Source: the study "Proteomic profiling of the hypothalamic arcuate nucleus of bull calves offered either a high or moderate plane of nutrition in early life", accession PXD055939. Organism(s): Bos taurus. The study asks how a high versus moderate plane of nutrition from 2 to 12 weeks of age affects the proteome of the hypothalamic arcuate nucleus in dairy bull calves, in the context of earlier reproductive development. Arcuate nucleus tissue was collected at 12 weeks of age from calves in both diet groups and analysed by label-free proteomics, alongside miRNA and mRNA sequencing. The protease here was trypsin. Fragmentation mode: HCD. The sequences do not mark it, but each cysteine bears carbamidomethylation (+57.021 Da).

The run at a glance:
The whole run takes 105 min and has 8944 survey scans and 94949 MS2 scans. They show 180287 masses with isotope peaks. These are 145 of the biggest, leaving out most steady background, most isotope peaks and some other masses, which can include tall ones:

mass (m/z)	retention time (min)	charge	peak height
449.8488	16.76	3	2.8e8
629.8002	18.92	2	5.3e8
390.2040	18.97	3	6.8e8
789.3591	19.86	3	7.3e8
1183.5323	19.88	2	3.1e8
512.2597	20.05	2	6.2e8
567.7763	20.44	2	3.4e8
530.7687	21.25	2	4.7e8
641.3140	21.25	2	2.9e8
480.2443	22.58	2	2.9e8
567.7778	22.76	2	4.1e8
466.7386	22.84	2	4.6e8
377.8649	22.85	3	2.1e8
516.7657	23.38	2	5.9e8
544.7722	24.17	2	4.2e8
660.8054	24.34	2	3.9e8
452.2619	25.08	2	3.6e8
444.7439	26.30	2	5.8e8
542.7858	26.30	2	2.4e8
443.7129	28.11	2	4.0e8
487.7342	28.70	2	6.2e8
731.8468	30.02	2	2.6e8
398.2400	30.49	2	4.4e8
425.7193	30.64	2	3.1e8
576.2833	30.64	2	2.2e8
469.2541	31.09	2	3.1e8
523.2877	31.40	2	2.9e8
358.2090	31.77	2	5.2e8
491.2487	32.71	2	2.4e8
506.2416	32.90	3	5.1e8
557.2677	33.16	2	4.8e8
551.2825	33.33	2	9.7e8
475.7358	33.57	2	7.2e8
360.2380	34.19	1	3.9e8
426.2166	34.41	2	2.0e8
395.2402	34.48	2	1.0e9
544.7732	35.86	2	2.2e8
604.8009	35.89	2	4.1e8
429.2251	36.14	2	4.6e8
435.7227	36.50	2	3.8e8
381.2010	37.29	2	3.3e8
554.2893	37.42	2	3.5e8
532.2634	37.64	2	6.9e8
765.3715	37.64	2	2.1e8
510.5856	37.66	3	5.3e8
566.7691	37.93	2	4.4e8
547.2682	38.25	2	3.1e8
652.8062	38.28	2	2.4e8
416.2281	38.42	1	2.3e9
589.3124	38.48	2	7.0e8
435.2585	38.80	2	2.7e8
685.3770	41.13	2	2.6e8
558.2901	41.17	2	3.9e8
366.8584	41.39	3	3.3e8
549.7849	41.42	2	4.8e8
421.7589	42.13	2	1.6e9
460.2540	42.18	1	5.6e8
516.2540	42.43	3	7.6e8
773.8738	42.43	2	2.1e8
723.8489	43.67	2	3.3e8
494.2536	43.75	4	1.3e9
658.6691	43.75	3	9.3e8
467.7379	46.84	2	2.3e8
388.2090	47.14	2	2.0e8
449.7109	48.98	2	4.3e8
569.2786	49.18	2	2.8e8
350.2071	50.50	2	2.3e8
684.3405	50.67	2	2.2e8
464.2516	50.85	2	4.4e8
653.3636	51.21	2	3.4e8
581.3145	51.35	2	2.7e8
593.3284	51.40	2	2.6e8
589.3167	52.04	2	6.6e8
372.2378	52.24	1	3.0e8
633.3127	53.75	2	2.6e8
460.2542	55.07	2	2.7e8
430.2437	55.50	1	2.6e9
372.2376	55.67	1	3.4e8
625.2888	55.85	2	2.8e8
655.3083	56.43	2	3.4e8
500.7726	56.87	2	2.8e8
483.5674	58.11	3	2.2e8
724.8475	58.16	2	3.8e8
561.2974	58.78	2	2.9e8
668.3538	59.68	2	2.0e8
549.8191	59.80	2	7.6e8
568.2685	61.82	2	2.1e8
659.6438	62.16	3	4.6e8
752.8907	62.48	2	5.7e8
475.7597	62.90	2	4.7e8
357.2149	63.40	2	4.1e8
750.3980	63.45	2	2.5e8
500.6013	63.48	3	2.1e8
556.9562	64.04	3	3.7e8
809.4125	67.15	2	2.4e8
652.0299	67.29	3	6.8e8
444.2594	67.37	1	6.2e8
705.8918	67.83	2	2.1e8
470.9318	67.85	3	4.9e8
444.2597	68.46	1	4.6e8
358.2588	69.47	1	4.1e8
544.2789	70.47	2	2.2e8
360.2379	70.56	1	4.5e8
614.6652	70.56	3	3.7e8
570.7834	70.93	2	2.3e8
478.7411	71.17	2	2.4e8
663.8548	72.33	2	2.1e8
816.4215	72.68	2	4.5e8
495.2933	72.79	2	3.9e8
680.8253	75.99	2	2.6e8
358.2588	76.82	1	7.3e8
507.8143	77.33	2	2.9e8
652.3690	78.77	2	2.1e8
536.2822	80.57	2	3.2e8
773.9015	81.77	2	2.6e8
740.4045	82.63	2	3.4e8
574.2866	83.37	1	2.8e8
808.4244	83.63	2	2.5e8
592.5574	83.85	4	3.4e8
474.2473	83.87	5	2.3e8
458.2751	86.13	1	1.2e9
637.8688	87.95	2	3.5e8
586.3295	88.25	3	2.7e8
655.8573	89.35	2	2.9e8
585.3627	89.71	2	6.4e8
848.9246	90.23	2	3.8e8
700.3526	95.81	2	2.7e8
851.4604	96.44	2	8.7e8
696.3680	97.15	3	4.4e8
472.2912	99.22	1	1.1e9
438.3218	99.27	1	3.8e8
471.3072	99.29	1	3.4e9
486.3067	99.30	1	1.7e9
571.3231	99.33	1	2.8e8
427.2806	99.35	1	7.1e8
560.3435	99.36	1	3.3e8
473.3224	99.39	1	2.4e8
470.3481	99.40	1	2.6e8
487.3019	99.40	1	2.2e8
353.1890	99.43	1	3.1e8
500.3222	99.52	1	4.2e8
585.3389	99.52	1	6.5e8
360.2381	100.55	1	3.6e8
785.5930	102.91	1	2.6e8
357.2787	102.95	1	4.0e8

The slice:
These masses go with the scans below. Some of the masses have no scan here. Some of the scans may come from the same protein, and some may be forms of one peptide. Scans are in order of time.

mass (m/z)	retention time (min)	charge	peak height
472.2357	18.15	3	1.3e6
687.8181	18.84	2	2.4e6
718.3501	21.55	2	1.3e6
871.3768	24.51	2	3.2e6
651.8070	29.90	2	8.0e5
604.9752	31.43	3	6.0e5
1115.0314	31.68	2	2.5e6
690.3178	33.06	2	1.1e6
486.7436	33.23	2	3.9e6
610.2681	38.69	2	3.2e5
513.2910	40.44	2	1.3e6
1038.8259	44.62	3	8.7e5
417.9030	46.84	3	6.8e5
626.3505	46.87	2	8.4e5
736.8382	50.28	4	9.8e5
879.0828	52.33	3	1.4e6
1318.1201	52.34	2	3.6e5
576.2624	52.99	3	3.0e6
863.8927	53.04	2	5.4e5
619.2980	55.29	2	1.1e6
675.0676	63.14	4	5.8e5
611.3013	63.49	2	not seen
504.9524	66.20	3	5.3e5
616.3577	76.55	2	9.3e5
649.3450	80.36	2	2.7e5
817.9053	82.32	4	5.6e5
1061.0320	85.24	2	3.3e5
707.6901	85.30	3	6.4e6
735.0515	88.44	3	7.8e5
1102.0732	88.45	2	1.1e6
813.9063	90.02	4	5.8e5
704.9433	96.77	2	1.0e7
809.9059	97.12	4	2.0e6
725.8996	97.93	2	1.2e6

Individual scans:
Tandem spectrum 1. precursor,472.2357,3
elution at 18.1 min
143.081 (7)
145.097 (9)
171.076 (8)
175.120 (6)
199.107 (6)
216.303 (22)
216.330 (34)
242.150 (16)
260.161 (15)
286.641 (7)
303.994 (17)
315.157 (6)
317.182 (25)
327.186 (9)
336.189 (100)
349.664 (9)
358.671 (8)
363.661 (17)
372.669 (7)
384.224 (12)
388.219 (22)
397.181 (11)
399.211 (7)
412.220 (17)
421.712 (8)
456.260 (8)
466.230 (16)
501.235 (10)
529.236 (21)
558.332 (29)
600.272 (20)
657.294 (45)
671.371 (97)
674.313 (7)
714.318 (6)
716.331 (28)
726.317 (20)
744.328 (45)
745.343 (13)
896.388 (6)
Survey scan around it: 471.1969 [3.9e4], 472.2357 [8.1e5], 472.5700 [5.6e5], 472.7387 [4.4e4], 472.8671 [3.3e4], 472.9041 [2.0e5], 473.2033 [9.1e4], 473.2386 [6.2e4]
Suggested sequence: GERGEAGSP[+15.9949]GIAGP[+15.9949]K
Certainty: likely, 75%
Labelled peaks:
mz,ion
260.161,y2
317.182,y3
388.219,y4
671.371,y7
336.189,y7^2
529.236,b5
600.272,b6
657.294,b7
744.328,b8
372.669,b8^2
242.150,y2-18
399.211,y9-18^2
726.317,b8-18
363.661,b8-18^2
896.388,b10-18
716.331,a8
466.230,parent-18^3
143.081,internal-P[+15.9949]G-28
171.076,internal-P[+15.9949]G
412.220,internal-P[+15.9949]GIAG

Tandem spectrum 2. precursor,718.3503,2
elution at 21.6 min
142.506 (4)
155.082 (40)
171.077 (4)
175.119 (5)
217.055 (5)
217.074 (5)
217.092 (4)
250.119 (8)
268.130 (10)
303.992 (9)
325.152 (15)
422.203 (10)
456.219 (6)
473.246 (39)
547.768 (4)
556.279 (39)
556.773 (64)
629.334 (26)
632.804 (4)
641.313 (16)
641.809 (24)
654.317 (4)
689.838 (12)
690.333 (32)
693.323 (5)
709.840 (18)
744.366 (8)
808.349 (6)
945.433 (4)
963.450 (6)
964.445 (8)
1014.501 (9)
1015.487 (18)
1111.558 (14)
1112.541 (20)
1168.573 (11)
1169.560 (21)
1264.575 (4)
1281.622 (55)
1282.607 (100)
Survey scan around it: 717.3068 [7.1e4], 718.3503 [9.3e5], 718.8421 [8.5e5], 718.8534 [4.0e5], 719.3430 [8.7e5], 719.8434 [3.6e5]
Suggested sequence: GPP[+15.9949]GPP[+15.9949]GTNGVP[+15.9949]GQR
Certainty: likely, 75%
Labelled peaks:
mz,ion
175.119,y1
473.246,y4
629.334,y6
1014.501,y10
1111.558,y11
556.279,y11^2
1168.573,y12
1281.622,y13
641.313,y13^2
689.838,y14^2
155.082,b2
268.130,b3
325.152,b4
422.203,b5
693.323,b8
963.450,b11
456.219,y4-17
547.768,y11-17^2
632.804,y13-17^2
250.119,b3-18
945.433,b11-18
709.840,parent-17^2
171.077,internal-P[+15.9949]G
641.809,y13^2 isotope

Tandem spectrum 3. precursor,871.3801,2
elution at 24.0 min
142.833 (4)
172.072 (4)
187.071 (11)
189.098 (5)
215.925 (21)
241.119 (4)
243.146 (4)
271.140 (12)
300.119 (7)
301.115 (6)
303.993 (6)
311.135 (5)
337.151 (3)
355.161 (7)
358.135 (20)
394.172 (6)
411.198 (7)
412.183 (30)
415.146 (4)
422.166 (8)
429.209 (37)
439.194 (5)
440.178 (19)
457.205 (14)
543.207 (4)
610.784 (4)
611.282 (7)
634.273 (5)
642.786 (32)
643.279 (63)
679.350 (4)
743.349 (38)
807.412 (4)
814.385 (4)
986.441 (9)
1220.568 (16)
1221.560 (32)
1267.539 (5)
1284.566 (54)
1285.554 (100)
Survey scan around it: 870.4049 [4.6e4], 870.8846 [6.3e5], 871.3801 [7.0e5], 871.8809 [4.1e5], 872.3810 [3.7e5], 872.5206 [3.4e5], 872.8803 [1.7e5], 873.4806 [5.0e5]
Suggested sequence: GENGVP[+15.9949]GEDGAP[+15.9949]GPM[+15.9949]GPR
Certainty: unlikely, 15%
Competing matches: GENGVP[+15.9949]GEDGAP[+15.9949]GPMGP[+15.9949]R - unlikely, 15%
The doubt is over which residue is modified.
Labelled peaks, taking the likeliest candidate:
mz,ion
743.349,y7
814.385,y8
986.441,y10
1285.554,y13
643.279,y13^2
187.071,b2
301.115,b3
358.135,b4
457.205,b5
679.350,y7-64
807.412,y9-64
1221.560,y13-64
1267.539,y13-18
611.282,y13-64^2
634.273,y13-18^2
439.194,b5-18
440.178,b5-17
429.209,a5
172.072,internal-NG
271.140,internal-NGV
300.119,internal-P[+15.9949]GE
415.146,internal-P[+15.9949]GED
543.207,internal-P[+15.9949]GEDGA

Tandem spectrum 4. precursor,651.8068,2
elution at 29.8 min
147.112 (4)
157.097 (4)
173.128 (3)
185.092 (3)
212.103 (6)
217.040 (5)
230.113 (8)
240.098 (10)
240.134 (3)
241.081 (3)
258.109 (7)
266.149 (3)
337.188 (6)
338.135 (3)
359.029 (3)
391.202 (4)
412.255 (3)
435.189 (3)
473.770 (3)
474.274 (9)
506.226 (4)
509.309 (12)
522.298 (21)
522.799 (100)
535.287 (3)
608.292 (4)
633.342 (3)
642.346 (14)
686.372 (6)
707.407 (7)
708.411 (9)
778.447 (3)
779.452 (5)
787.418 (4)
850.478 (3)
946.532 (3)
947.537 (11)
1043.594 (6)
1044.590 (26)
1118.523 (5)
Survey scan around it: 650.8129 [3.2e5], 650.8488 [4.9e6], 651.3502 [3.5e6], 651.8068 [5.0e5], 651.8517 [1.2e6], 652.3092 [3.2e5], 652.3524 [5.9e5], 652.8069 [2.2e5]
Suggested sequence: SPSDETPALEEK
Certainty: probable, 90%
Labelled peaks:
mz,ion
147.112,y1
686.372,y6
787.418,y7
1118.523,y10
608.292,y11^2
185.092,b2
157.097,a2
Probably co-isolated: QEPPAAPTPPPAK [z=2] - b2 258.109, y4 412.255, y5 509.309, y7 707.407, y8 778.447, y10 946.532, y11 1043.594

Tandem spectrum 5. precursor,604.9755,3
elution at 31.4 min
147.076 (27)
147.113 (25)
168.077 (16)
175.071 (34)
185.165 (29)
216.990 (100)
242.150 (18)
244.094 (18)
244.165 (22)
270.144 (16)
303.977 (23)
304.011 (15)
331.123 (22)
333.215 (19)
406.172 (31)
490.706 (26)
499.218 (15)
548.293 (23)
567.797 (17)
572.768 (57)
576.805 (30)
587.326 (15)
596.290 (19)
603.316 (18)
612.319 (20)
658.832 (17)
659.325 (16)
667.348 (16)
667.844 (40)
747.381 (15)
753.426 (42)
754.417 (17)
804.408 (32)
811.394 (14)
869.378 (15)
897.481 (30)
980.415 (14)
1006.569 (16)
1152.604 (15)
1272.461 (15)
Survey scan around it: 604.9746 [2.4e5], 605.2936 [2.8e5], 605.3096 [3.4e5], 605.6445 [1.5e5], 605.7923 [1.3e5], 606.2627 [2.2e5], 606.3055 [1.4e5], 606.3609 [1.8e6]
Suggested sequence: SSSSLQAGPTGSPSHVSVK
Certainty: probable, 90%
Labelled peaks:
mz,ion
147.113,y1
333.215,y3
753.426,y7
897.481,y9
548.293,y11^2
1152.604,y12
576.805,y12^2
612.319,y13^2
175.071,b2
567.797,y12-18^2
603.316,y13-18^2
667.348,y14-18^2
667.844,y14-17^2
244.094,b3-18
331.123,b4-18
147.076,a2
242.150,internal-LQ

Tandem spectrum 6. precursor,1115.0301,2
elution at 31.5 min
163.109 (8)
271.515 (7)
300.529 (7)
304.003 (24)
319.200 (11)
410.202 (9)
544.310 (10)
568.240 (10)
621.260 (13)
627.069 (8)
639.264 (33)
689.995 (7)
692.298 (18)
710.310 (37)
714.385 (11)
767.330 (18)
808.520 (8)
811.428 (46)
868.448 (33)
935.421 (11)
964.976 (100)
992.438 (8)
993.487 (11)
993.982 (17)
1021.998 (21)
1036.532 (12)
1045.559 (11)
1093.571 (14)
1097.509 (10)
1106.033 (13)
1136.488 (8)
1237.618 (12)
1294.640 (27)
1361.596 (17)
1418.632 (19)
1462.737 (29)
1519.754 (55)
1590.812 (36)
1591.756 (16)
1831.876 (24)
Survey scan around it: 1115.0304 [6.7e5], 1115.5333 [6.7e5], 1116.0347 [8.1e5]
Suggested sequence: unidentified

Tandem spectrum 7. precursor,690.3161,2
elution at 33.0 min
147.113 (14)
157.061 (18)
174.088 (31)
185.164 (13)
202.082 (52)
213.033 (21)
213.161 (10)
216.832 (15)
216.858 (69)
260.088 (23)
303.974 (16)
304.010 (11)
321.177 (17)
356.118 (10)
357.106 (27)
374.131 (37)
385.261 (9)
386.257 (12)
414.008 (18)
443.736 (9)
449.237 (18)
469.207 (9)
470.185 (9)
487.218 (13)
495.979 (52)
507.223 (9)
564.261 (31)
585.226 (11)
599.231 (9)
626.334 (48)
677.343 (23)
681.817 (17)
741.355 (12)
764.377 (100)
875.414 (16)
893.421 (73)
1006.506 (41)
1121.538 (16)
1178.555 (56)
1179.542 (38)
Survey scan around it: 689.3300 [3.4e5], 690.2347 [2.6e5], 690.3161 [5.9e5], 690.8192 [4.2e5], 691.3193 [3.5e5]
Suggested sequence: NSGDLESLDQSSK
Certainty: confident, 99%
Labelled peaks:
mz,ion
147.113,y1
321.177,y3
449.237,y4
564.261,y5
677.343,y6
764.377,y7
893.421,y8
1006.506,y9
1121.538,y10
1178.555,y11
202.082,b2
374.131,b4
487.218,b5
875.414,y8-18
356.118,b4-18
357.106,b4-17
469.207,b5-18
470.185,b5-17
599.231,b6-17
174.088,a2
260.088,internal-SGD

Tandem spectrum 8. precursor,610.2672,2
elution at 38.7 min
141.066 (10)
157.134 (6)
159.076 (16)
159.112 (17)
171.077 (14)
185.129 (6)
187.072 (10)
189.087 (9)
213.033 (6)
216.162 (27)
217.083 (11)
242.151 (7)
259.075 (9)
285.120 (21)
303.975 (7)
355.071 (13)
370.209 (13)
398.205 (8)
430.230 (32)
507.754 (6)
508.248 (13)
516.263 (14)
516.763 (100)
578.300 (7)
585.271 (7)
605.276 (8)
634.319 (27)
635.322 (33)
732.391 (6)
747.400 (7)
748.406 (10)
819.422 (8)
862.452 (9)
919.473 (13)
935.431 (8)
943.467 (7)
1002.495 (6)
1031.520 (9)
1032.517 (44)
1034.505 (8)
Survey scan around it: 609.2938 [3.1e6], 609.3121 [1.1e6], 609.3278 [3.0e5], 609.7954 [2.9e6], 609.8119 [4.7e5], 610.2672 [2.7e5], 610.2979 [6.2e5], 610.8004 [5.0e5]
Suggested sequence: EM[+15.9949]FDAVSYNK
Certainty: possible, 60%
Labelled peaks:
mz,ion
943.467,y8
259.075,b2-18

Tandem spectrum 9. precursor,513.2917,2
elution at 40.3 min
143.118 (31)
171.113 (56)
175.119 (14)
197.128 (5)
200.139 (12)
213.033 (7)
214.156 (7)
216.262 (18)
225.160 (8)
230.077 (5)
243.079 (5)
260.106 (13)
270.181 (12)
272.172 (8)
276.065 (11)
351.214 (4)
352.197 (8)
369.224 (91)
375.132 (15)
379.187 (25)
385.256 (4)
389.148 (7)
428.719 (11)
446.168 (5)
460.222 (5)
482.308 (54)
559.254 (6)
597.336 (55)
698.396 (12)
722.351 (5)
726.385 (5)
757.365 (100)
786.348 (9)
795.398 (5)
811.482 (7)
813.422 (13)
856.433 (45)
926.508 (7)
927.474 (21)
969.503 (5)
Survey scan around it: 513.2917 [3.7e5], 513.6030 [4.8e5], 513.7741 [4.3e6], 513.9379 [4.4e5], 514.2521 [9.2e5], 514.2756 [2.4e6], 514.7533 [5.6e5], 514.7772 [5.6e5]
Suggested sequence: VDLGQQPLR
Certainty: probable, 90%
Labelled peaks:
mz,ion
175.119,y1
385.256,y3
698.396,y6
811.482,y7
926.508,y8

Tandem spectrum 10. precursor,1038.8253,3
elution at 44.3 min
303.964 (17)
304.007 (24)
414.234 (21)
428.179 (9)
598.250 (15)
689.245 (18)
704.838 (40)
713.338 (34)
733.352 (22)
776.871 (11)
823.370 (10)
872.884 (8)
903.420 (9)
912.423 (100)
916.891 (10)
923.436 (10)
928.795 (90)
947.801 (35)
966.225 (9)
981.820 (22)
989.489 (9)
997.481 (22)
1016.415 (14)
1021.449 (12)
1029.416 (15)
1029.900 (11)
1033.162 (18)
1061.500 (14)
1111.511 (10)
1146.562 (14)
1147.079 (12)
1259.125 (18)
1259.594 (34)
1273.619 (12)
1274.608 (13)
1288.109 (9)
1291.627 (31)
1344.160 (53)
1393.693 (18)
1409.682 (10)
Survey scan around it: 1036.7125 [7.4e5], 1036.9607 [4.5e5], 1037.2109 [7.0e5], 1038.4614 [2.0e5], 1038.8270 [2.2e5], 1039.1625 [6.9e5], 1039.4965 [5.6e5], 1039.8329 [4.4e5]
Suggested sequence: GDTGPP[+15.9949]GPQGLQGLP[+15.9949]GTSGPP[+15.9949]GENGKP[+15.9949]GEP[+15.9949]GPK
Certainty: unlikely, 35%
Labelled peaks:
mz,ion
414.234,y4
713.338,y7
704.838,y14^2
733.352,y15^2
776.871,y16^2
912.423,y19^2
997.481,y21^2
1061.500,y22^2
1146.562,y24^2
1259.125,y26^2
1344.160,y28^2
947.801,y30^3
428.179,b5
598.250,b7
823.370,b9
1291.627,b14
903.420,y19-18^2
1273.619,b14-18
1274.608,b14-17
1033.162,parent-17^3

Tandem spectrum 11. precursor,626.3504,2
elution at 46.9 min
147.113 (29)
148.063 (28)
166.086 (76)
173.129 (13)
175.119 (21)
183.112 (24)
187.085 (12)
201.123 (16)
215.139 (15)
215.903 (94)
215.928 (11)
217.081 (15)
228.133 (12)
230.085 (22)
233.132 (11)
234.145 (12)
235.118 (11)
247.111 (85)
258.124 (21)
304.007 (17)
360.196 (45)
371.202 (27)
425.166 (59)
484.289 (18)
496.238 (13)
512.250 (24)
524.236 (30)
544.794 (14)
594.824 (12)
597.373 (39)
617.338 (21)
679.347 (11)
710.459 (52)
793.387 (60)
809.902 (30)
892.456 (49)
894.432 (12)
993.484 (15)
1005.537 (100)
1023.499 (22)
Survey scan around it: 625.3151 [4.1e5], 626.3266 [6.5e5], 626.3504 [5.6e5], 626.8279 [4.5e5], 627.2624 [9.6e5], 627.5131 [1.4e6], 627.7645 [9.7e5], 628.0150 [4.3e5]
Suggested sequence: EPTDVIIIHSK
Certainty: confident, 99%
Labelled peaks:
mz,ion
147.113,y1
234.145,y2
371.202,y3
484.289,y4
597.373,y5
710.459,y6
425.166,b4-18
524.236,b5-18
617.338,parent-18^2

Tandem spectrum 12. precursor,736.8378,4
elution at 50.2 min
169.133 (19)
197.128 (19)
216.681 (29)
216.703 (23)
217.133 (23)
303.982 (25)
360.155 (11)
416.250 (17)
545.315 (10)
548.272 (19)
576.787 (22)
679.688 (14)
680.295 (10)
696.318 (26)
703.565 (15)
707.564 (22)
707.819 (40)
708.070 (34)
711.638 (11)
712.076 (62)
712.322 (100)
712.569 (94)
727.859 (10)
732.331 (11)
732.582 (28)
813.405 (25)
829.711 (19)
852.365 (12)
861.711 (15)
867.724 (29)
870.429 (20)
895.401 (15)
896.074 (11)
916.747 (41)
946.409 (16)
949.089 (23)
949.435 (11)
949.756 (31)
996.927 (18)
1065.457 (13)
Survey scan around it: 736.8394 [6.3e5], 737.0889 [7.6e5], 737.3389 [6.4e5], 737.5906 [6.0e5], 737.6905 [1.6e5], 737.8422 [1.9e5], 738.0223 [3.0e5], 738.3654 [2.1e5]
Suggested sequence: VPFDAATLHTSTAMAAQHGM[+15.9949]DDDGRGQK
Certainty: possible, 60%
Competing matches: VPFDAATLHTSTAM[+15.9949]AAQHGMDDDGRGQK - unlikely, 30%
The doubt is over which residue is modified.
Labelled peaks, taking the likeliest candidate:
mz,ion
545.315,y5
680.295,y12^2
852.365,y16^2
946.409,y18^2
996.927,y19^2
1065.457,y20^2
867.724,y25^3
916.747,y26^3
949.089,y27^3
712.076,y27^4
197.128,b2
169.133,a2
732.331,parent-18^4
732.582,parent-17^4
360.155,internal-PFD
712.322,y27^4 isotope
712.569,y27^4 2nd isotope

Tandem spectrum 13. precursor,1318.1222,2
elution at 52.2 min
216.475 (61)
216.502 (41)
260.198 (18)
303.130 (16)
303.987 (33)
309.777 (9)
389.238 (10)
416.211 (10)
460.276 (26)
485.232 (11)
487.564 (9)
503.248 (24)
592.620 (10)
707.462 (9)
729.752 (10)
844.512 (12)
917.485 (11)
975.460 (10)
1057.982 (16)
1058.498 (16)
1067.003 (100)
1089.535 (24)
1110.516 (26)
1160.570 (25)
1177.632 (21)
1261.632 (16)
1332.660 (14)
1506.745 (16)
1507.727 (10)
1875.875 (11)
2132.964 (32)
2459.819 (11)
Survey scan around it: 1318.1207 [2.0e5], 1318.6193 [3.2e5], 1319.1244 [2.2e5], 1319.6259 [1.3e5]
Suggested sequence: SSQLSPGTNEQSSATAGDSEQIAELK
Certainty: probable, 90%
Labelled peaks:
mz,ion
260.198,y2
389.238,y3
460.276,y4
917.485,y8
1089.535,y10
1160.570,y11
1261.632,y12
1332.660,y13
1506.745,y15
2132.964,y21
1067.003,y21^2
1110.516,y22^2
303.130,b3
416.211,b4
503.248,b5
1057.982,y21-18^2
1058.498,y21-17^2
485.232,b5-18

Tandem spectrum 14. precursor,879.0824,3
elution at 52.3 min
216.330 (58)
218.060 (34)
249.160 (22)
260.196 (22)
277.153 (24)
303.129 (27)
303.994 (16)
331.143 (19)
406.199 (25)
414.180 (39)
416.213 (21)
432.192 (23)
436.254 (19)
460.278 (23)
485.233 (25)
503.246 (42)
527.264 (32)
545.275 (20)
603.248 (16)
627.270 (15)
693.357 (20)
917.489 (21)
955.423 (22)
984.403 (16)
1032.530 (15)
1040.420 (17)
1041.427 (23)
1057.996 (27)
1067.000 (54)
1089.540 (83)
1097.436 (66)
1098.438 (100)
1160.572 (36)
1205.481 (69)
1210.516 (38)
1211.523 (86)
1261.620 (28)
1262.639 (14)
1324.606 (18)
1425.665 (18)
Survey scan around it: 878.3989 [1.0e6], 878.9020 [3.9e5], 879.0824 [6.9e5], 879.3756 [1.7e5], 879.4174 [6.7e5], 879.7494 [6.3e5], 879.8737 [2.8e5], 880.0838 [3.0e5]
The same neutral mass as scan 13, at another charge and at about the same time. The peaks in common include scan 13's b5, y2, y4, y8, y10, y11, y12 and y21^2.
Suggested sequence: SSQLSPGTNEQSSATAGDSEQIAELK
Certainty: probable, 90%
Labelled peaks:
mz,ion
260.196,y2
460.278,y4
917.489,y8
1032.530,y9
1089.540,y10
545.275,y10^2
1160.572,y11
1261.620,y12
1067.000,y21^2
303.129,b3
416.213,b4
503.246,b5
1057.996,y21-18^2
485.233,b5-18
627.270,internal-PGTNEQ
Probably co-isolated: GCITIIGGGDTATCCAK [z=2] - b2 218.060, b3 331.143, b4 432.192, y11 1097.436, y12 1210.516

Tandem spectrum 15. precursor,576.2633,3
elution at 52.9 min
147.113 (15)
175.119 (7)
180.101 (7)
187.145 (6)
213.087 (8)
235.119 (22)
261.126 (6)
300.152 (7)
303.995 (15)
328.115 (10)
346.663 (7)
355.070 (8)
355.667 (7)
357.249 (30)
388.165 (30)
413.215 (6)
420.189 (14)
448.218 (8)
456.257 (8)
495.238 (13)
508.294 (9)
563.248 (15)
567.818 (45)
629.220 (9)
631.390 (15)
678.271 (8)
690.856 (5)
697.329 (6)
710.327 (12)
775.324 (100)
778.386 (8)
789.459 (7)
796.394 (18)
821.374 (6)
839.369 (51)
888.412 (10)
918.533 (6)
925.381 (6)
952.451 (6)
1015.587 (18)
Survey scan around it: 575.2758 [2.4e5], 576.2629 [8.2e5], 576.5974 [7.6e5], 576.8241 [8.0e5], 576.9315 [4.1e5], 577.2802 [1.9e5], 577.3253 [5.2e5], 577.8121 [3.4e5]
Suggested sequence: PHLM[+15.9949]SQELPDDWDK
Certainty: confident, 99%
Labelled peaks:
mz,ion
147.113,y1
448.218,y3
563.248,y4
678.271,y5
775.324,y6
388.165,y6^2
888.412,y7
235.119,b2
495.238,b4
710.327,b6
355.667,b6^2
839.369,b7
420.189,b7^2
952.451,b8
346.663,b6-18^2
213.087,internal-PD
261.126,internal-LM[+15.9949]
328.115,internal-PDD
629.220,internal-PDDWD

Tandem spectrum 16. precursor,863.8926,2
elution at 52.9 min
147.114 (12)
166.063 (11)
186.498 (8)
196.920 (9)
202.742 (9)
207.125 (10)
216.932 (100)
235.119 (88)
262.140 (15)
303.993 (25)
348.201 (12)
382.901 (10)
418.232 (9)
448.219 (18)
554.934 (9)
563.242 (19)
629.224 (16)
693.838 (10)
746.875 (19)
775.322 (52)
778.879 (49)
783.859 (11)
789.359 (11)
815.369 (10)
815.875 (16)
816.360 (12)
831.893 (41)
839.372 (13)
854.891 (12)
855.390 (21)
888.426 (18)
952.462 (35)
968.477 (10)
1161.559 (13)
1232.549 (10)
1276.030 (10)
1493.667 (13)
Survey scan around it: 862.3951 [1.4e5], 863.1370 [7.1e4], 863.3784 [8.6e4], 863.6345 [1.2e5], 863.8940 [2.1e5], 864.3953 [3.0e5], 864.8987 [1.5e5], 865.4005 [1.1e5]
Same neutral mass as scan 15, at another charge and at about the same time. Recurring here: scan 15's b2, b7, b8, y1, y3, y4, y6 and y7.
Suggested sequence: PHLM[+15.9949]SQELPDDWDK
Certainty: confident, 99%
Labelled peaks:
mz,ion
147.114,y1
262.140,y2
448.219,y3
563.242,y4
775.322,y6
888.426,y7
1232.549,y10
815.369,y13^2
235.119,b2
348.201,b3
839.372,b7
952.462,b8
207.125,a2
831.893,parent-64^2
854.891,parent-18^2
855.390,parent-17^2
629.224,internal-PDDWD
815.875,y13^2 isotope

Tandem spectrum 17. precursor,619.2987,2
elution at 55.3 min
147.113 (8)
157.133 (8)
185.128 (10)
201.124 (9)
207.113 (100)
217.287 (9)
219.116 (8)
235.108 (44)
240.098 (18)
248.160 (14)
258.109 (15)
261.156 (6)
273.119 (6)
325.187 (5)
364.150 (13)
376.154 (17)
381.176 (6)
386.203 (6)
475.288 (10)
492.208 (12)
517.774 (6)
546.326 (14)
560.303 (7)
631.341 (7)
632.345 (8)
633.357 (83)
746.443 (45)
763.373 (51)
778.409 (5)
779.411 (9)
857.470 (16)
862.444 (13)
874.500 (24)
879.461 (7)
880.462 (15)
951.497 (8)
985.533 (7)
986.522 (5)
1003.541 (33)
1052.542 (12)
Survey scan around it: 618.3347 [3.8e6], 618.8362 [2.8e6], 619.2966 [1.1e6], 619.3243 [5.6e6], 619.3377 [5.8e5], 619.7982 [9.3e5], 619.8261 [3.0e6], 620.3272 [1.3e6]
Suggested sequence: DLM[+15.9949]VPNDVYR
Certainty: possible, 60%
Labelled peaks:
mz,ion
763.373,y6
862.444,y7
376.154,b3
201.124,a2
Probably co-isolated: LATATFAGIENK [z=2] - y1 147.113, b2 185.128, y2 261.156, y5 560.303, y6 631.341, y7 778.409, y8 879.461

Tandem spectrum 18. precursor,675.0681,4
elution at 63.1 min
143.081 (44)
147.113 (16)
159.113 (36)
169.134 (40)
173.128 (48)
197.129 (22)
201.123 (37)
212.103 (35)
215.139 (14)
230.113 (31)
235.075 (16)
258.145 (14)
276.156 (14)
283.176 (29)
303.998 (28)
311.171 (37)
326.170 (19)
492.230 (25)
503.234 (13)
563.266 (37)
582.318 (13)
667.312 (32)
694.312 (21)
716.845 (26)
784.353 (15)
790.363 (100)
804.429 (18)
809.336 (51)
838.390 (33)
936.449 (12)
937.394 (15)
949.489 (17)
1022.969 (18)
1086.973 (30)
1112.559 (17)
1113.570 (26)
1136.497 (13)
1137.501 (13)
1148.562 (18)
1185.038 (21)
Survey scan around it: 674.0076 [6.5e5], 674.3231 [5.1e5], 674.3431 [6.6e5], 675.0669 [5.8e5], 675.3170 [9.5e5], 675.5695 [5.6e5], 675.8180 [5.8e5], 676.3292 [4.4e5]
Suggested sequence: AASVPVEFQEHHLSEVQN[+0.9840]MASEEK
Certainty: confident, 98%
Labelled peaks:
mz,ion
147.113,y1
276.156,y2
492.230,y4
563.266,y5
694.312,y6
809.336,y7
937.394,y8
1086.973,y18^2
1185.038,y20^2
790.363,y20^3
143.081,b2
230.113,b3
258.145,y2-18
212.103,b3-18
311.171,b4-18
936.449,b17-17^2
169.134,internal-VP-28
173.128,internal-LS-28
197.129,internal-VP
201.123,internal-LS
326.170,internal-PVE

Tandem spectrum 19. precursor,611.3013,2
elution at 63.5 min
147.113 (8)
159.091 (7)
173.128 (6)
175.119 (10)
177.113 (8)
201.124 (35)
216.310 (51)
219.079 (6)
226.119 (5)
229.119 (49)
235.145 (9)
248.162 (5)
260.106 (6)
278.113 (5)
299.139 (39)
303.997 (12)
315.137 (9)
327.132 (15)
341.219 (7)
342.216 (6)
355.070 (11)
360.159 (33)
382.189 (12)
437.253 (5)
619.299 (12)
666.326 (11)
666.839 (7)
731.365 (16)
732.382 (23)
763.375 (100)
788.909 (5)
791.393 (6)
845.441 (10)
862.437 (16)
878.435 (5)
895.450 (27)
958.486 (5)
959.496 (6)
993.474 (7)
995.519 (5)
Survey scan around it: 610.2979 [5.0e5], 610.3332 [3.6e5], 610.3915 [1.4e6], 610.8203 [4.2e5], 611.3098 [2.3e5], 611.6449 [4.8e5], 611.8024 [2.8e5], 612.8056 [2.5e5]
Suggested sequence: DLMVPNDVYR
Certainty: confident, 99%
Labelled peaks:
mz,ion
175.119,y1
437.253,y3
666.326,y5
763.375,y6
382.189,y6^2
862.437,y7
993.474,y8
229.119,b2
360.159,b3
201.124,a2
327.132,internal-PND

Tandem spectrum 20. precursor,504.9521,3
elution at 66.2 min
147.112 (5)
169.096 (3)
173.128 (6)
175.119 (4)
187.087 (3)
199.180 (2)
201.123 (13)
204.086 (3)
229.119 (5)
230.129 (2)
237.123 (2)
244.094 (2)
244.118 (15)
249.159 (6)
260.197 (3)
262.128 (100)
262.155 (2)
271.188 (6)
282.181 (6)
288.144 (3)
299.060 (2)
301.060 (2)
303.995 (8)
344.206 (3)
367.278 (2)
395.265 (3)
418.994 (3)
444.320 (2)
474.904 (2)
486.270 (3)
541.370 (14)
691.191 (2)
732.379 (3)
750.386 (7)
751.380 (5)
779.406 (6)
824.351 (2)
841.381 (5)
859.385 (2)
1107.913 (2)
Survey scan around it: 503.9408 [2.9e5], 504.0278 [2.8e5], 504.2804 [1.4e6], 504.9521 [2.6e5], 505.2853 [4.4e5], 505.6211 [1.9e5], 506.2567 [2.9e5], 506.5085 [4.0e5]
Suggested sequence: YLQHETSIPALLK
Certainty: probable, 90%
Labelled peaks:
mz,ion
147.112,y1
260.197,y2
444.320,y4
541.370,y5
271.188,y5^2
859.385,b7
841.381,b7-18
249.159,a2

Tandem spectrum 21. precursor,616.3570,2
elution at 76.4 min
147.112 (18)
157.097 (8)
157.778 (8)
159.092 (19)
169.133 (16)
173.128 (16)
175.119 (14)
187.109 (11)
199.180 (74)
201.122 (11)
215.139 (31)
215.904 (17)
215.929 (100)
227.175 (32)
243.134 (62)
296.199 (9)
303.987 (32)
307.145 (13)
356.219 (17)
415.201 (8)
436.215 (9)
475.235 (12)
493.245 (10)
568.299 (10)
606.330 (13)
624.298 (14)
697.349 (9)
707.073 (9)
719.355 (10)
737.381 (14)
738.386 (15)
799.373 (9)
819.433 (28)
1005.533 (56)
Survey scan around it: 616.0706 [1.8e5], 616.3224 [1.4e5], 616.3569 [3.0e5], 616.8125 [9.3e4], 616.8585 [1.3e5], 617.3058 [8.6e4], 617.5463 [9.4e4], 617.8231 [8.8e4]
Suggested sequence: LISVNVLSVCK
Certainty: confident, 99%
Labelled peaks:
mz,ion
147.112,y1
307.145,y2
493.245,y4
606.330,y5
819.433,y7
1005.533,y9
227.175,b2
475.235,y4-18
296.199,b3-18
199.180,a2

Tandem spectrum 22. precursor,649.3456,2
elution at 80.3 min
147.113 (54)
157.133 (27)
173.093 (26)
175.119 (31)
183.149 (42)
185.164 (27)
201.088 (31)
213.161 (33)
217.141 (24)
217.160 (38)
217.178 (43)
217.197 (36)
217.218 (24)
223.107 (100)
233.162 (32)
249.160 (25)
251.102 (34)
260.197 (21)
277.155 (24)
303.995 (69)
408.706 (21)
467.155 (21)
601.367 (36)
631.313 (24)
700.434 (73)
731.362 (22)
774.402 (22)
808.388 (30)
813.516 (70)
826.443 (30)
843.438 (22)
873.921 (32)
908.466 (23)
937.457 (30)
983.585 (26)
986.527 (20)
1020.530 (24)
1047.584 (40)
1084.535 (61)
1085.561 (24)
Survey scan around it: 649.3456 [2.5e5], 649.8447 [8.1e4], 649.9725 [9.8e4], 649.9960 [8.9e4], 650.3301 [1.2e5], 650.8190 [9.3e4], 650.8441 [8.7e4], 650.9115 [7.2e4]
Suggested sequence: SYSM[+15.9949]IVNNLLK
Certainty: confident, 99%
Labelled peaks:
mz,ion
147.113,y1
260.197,y2
601.367,y5
700.434,y6
813.516,y7
1047.584,y9
251.102,b2
983.585,y9-64
467.155,b4-18
223.107,a2

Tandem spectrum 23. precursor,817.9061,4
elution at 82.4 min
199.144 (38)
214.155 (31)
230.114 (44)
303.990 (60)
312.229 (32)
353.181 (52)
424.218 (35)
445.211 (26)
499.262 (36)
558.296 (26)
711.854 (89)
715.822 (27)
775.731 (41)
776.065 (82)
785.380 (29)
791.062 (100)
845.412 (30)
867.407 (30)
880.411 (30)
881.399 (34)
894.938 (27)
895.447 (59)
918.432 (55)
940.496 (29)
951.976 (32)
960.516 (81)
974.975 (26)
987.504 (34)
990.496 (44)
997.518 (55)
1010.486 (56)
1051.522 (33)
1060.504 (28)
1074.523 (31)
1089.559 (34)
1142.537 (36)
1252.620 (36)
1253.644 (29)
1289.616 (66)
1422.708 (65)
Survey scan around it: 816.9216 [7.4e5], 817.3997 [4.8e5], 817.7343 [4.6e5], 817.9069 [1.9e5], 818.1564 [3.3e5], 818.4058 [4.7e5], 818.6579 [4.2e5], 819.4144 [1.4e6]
Suggested sequence: TQGEDVRVEGAFPVTM[+15.9949]LPGDGVGPELM[+15.9949]HAVK
Certainty: possible, 60%
Labelled peaks:
mz,ion
940.496,y8
997.518,y9
499.262,y9^2
1422.708,y14
711.854,y14^2
990.496,y19^2
230.114,b2
1142.537,b11
1289.616,b12
867.407,b16^2
785.380,b15-17^2
445.211,internal-PVTM[+15.9949]
558.296,internal-PVTM[+15.9949]L

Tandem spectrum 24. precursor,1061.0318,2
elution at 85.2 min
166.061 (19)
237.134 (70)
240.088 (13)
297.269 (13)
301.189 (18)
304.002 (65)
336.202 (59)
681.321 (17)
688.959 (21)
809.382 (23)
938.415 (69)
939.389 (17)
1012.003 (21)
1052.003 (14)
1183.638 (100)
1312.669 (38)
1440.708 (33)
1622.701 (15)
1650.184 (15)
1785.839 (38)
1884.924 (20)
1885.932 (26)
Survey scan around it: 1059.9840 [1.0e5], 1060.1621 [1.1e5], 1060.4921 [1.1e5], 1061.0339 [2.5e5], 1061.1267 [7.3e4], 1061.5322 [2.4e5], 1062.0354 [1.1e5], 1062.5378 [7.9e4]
Suggested sequence: VHVSEEGAEPEAMLEVLGPK
Certainty: probable, 90%
Labelled peaks:
mz,ion
301.189,y3
1183.638,y11
1312.669,y12
1785.839,y17
1884.924,y18
237.134,b2
336.202,b3
681.321,b6
809.382,b8
938.415,b9
1885.932,y18 isotope

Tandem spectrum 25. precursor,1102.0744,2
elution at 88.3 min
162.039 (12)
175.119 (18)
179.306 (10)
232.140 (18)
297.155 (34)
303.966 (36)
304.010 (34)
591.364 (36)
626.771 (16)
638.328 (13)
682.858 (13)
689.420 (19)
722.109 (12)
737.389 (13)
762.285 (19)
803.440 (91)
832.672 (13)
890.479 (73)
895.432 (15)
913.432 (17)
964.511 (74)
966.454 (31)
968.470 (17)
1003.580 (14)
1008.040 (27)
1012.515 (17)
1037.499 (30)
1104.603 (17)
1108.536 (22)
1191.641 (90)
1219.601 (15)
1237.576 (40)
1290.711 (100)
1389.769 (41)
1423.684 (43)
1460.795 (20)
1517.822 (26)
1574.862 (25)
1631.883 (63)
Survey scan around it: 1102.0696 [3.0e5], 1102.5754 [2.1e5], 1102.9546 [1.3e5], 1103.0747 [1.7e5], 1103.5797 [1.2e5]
Suggested sequence: TSSPAQGGGAVVSTLSPDLGFVR
Certainty: confident, 99%
Labelled peaks:
mz,ion
175.119,y1
591.364,y5
803.440,y7
890.479,y8
1104.603,y10
1191.641,y11
1290.711,y12
1389.769,y13
1460.795,y14
1517.822,y15
1574.862,y16
1631.883,y17
964.511,y20^2
1008.040,y21^2
913.432,b11
1012.515,b12
895.432,b11-18
297.155,internal-PAQ

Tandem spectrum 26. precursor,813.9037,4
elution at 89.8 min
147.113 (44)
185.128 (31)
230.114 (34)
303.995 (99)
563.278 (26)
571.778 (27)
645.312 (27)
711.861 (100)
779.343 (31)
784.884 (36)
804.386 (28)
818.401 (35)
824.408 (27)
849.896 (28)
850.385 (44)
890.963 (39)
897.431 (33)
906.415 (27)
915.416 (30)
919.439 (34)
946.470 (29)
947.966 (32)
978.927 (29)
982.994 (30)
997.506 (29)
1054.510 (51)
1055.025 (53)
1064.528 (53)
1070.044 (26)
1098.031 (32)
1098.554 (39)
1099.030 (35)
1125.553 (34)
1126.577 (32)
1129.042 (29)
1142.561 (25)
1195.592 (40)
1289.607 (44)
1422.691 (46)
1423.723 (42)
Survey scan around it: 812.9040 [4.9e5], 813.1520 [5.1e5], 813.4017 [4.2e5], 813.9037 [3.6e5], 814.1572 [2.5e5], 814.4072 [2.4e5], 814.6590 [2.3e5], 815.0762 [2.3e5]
Suggested sequence: TQGEDVRVEGAFPVTMLPGDGVGPELM[+15.9949]HAVK
Certainty: possible, 60%
Labelled peaks:
mz,ion
147.113,y1
997.506,y9
1422.691,y14
711.861,y14^2
946.470,y27^3
230.114,b2
1142.561,b11
571.778,b11^2
1289.607,b12
645.312,b12^2
784.884,b15-18^2

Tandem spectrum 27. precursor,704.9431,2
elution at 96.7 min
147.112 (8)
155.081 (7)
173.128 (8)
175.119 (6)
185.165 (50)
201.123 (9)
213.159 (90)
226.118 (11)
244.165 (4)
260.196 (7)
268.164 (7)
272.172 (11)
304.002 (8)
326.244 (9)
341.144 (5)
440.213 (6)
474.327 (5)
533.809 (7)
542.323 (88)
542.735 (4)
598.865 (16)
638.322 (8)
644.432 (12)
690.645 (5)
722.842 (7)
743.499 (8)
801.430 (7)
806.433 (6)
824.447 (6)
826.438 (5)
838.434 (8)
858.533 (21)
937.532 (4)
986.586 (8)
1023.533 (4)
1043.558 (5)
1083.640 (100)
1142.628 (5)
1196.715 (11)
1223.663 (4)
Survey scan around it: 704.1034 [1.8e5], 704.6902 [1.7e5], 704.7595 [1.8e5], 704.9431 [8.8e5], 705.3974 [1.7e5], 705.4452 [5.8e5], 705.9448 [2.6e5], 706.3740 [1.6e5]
Suggested sequence: VIIPQDVGLTILK
Certainty: confident, 99%
Labelled peaks:
mz,ion
147.112,y1
260.196,y2
474.327,y4
644.432,y6
743.499,y7
858.533,y8
986.586,y9
1083.640,y10
542.323,y10^2
1196.715,y11
598.865,y11^2
213.159,b2
326.244,b3
533.809,y10-17^2
185.165,a2
226.118,internal-PQ
341.144,internal-PQD
440.213,internal-PQDV
Probably co-isolated: PGIVELPSLEDLK [z=2] - b2 155.081, b3 268.164, y7 801.430, y9 1043.558, y10 1142.628

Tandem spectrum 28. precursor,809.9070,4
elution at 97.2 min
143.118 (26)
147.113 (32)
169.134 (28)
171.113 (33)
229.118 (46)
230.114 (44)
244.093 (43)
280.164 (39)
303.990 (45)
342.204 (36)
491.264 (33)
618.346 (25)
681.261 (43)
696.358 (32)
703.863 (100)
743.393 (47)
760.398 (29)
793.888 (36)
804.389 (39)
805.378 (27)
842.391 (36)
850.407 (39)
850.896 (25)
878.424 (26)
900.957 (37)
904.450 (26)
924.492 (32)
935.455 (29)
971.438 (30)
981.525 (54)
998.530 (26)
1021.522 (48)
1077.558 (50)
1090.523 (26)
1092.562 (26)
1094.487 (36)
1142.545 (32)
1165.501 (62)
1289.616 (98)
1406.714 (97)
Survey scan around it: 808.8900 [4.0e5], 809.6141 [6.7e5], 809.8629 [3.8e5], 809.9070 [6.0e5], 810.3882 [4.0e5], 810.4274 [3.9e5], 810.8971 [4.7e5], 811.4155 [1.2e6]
Suggested sequence: TQGEDVRVEGAFPVTMLPGDGVGPELMHAVK
Certainty: probable, 90%
Labelled peaks:
mz,ion
147.113,y1
924.492,y8
981.525,y9
491.264,y9^2
1406.714,y14
703.863,y14^2
760.398,y15^2
230.114,b2
1142.545,b11
1289.616,b12
793.888,b15^2
850.407,b16-18^2
850.896,b16-17^2
143.118,internal-AV-28
171.113,internal-AV
229.118,internal-VE

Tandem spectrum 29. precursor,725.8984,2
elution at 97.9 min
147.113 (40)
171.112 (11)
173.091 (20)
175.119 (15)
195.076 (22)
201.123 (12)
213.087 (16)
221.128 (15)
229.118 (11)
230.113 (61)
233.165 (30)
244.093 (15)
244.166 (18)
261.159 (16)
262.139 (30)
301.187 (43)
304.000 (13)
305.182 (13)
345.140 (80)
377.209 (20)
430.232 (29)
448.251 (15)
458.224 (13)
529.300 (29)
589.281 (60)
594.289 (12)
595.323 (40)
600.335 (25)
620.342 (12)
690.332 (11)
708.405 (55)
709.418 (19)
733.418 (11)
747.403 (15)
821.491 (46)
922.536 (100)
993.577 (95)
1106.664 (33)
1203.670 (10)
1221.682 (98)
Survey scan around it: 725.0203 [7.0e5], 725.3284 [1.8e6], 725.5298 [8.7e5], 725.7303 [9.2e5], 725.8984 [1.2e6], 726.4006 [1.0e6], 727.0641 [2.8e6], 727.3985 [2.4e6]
Suggested sequence: TQDLATLLFTTAR
Certainty: confident, 99%
Labelled peaks:
mz,ion
175.119,y1
448.251,y4
595.323,y5
708.405,y6
821.491,y7
922.536,y8
993.577,y9
1106.664,y10
1221.682,y11
230.113,b2
345.140,b3
458.224,b4
1203.670,y11-18
213.087,b2-17
430.232,a4
173.091,internal-AT
201.123,internal-DL-28
229.118,internal-DL
233.165,internal-LF-28
244.093,internal-QD
261.159,internal-LF

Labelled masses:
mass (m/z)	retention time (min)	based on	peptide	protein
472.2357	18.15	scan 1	GERGEAGSP[+15.9949]GIAGP[+15.9949]K (uncertain)	COL3A1, if the peptide is right
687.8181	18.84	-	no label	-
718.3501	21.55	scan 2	GPP[+15.9949]GPP[+15.9949]GTNGVP[+15.9949]GQR (uncertain)	COL3A1, if the peptide is right
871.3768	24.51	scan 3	GENGVP[+15.9949]GEDGAP[+15.9949]GPM[+15.9949]GPR (only a guess)	COL3A1, if the peptide is right
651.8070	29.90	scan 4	SPSDETPALEEK	RANBP3
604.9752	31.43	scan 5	SSSSLQAGPTGSPSHVSVK	ESYT2
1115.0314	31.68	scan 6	no label	-
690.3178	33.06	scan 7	NSGDLESLDQSSK	ADGRE5
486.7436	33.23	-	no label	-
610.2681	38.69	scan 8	EM[+15.9949]FDAVSYNK (uncertain)	ERAP2, if the peptide is right
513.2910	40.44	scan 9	VDLGQQPLR	ESYT2
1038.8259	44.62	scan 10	GDTGPP[+15.9949]GPQGLQGLP[+15.9949]GTSGPP[+15.9949]GENGKP[+15.9949]GEP[+15.9949]GPK (only a guess)	COL3A1, if the peptide is right
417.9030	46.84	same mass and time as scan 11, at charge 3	EPTDVIIIHSK	ANPEP
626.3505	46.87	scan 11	EPTDVIIIHSK	ANPEP
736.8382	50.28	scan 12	VPFDAATLHTSTAMAAQHGM[+15.9949]DDDGRGQK (site uncertain)	GSN
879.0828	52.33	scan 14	SSQLSPGTNEQSSATAGDSEQIAELK	USO1
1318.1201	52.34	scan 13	SSQLSPGTNEQSSATAGDSEQIAELK	USO1
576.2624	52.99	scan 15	PHLM[+15.9949]SQELPDDWDK	P4HB
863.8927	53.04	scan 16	PHLM[+15.9949]SQELPDDWDK	P4HB
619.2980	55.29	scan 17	DLM[+15.9949]VPNDVYR (uncertain)	a variant or close relative of ANPEP, if the peptide is right
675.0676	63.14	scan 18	AASVPVEFQEHHLSEVQN[+0.9840]MASEEK	IDH3B
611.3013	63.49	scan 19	DLMVPNDVYR	a variant or close relative of ANPEP
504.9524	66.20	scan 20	YLQHETSIPALLK	ERAP2
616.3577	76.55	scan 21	LISVNVLSVCK	HSD17B12
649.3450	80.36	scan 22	SYSM[+15.9949]IVNNLLK	CACYBP
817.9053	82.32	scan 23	TQGEDVRVEGAFPVTM[+15.9949]LPGDGVGPELM[+15.9949]HAVK (uncertain)	IDH3B, if the peptide is right
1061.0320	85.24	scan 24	VHVSEEGAEPEAMLEVLGPK	GSN
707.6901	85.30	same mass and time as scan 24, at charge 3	VHVSEEGAEPEAMLEVLGPK	GSN
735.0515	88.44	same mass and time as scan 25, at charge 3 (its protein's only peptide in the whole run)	TSSPAQGGGAVVSTLSPDLGFVR	PLLP (rests on one peptide)
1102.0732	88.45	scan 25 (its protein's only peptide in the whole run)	TSSPAQGGGAVVSTLSPDLGFVR	PLLP (rests on one peptide)
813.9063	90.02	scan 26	TQGEDVRVEGAFPVTMLPGDGVGPELM[+15.9949]HAVK (uncertain)	IDH3B, if the peptide is right
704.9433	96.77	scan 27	VIIPQDVGLTILK	HSPA12A
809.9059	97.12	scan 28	TQGEDVRVEGAFPVTMLPGDGVGPELMHAVK	IDH3B
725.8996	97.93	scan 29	TQDLATLLFTTAR	ERAP2

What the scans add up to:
- Scans 5 and 9: 2 peptides of Extended synaptotagmin-2 (ESYT2, A0AAA9SS32). These scans cover residues 223-231 and 740-758 of its 929 residues.
- Scans 11 and 19: 2 peptides of Aminopeptidase N (ANPEP, P79098) or of its close relatives. Scan 17 may belong here too.
- Scans 12 and 24: 2 peptides of Gelsolin (GSN, Q3SX14). These scans cover residues 207-226 and 369-396 of its 731 residues.
- Scans 18 and 28: 2 peptides of Isocitrate dehydrogenase [NAD] subunit beta, mitochondrial (IDH3B, O77784). These scans cover residues 38-68 and 73-96 of its 385 residues. Scans 23 and 26 may belong here too.
- Scans 20 and 29: 2 peptides of Endoplasmic reticulum aminopeptidase 2 (ERAP2, A6QPT7). These scans cover residues 680-692 and 846-858 of its 954 residues. Scan 8 may belong here too.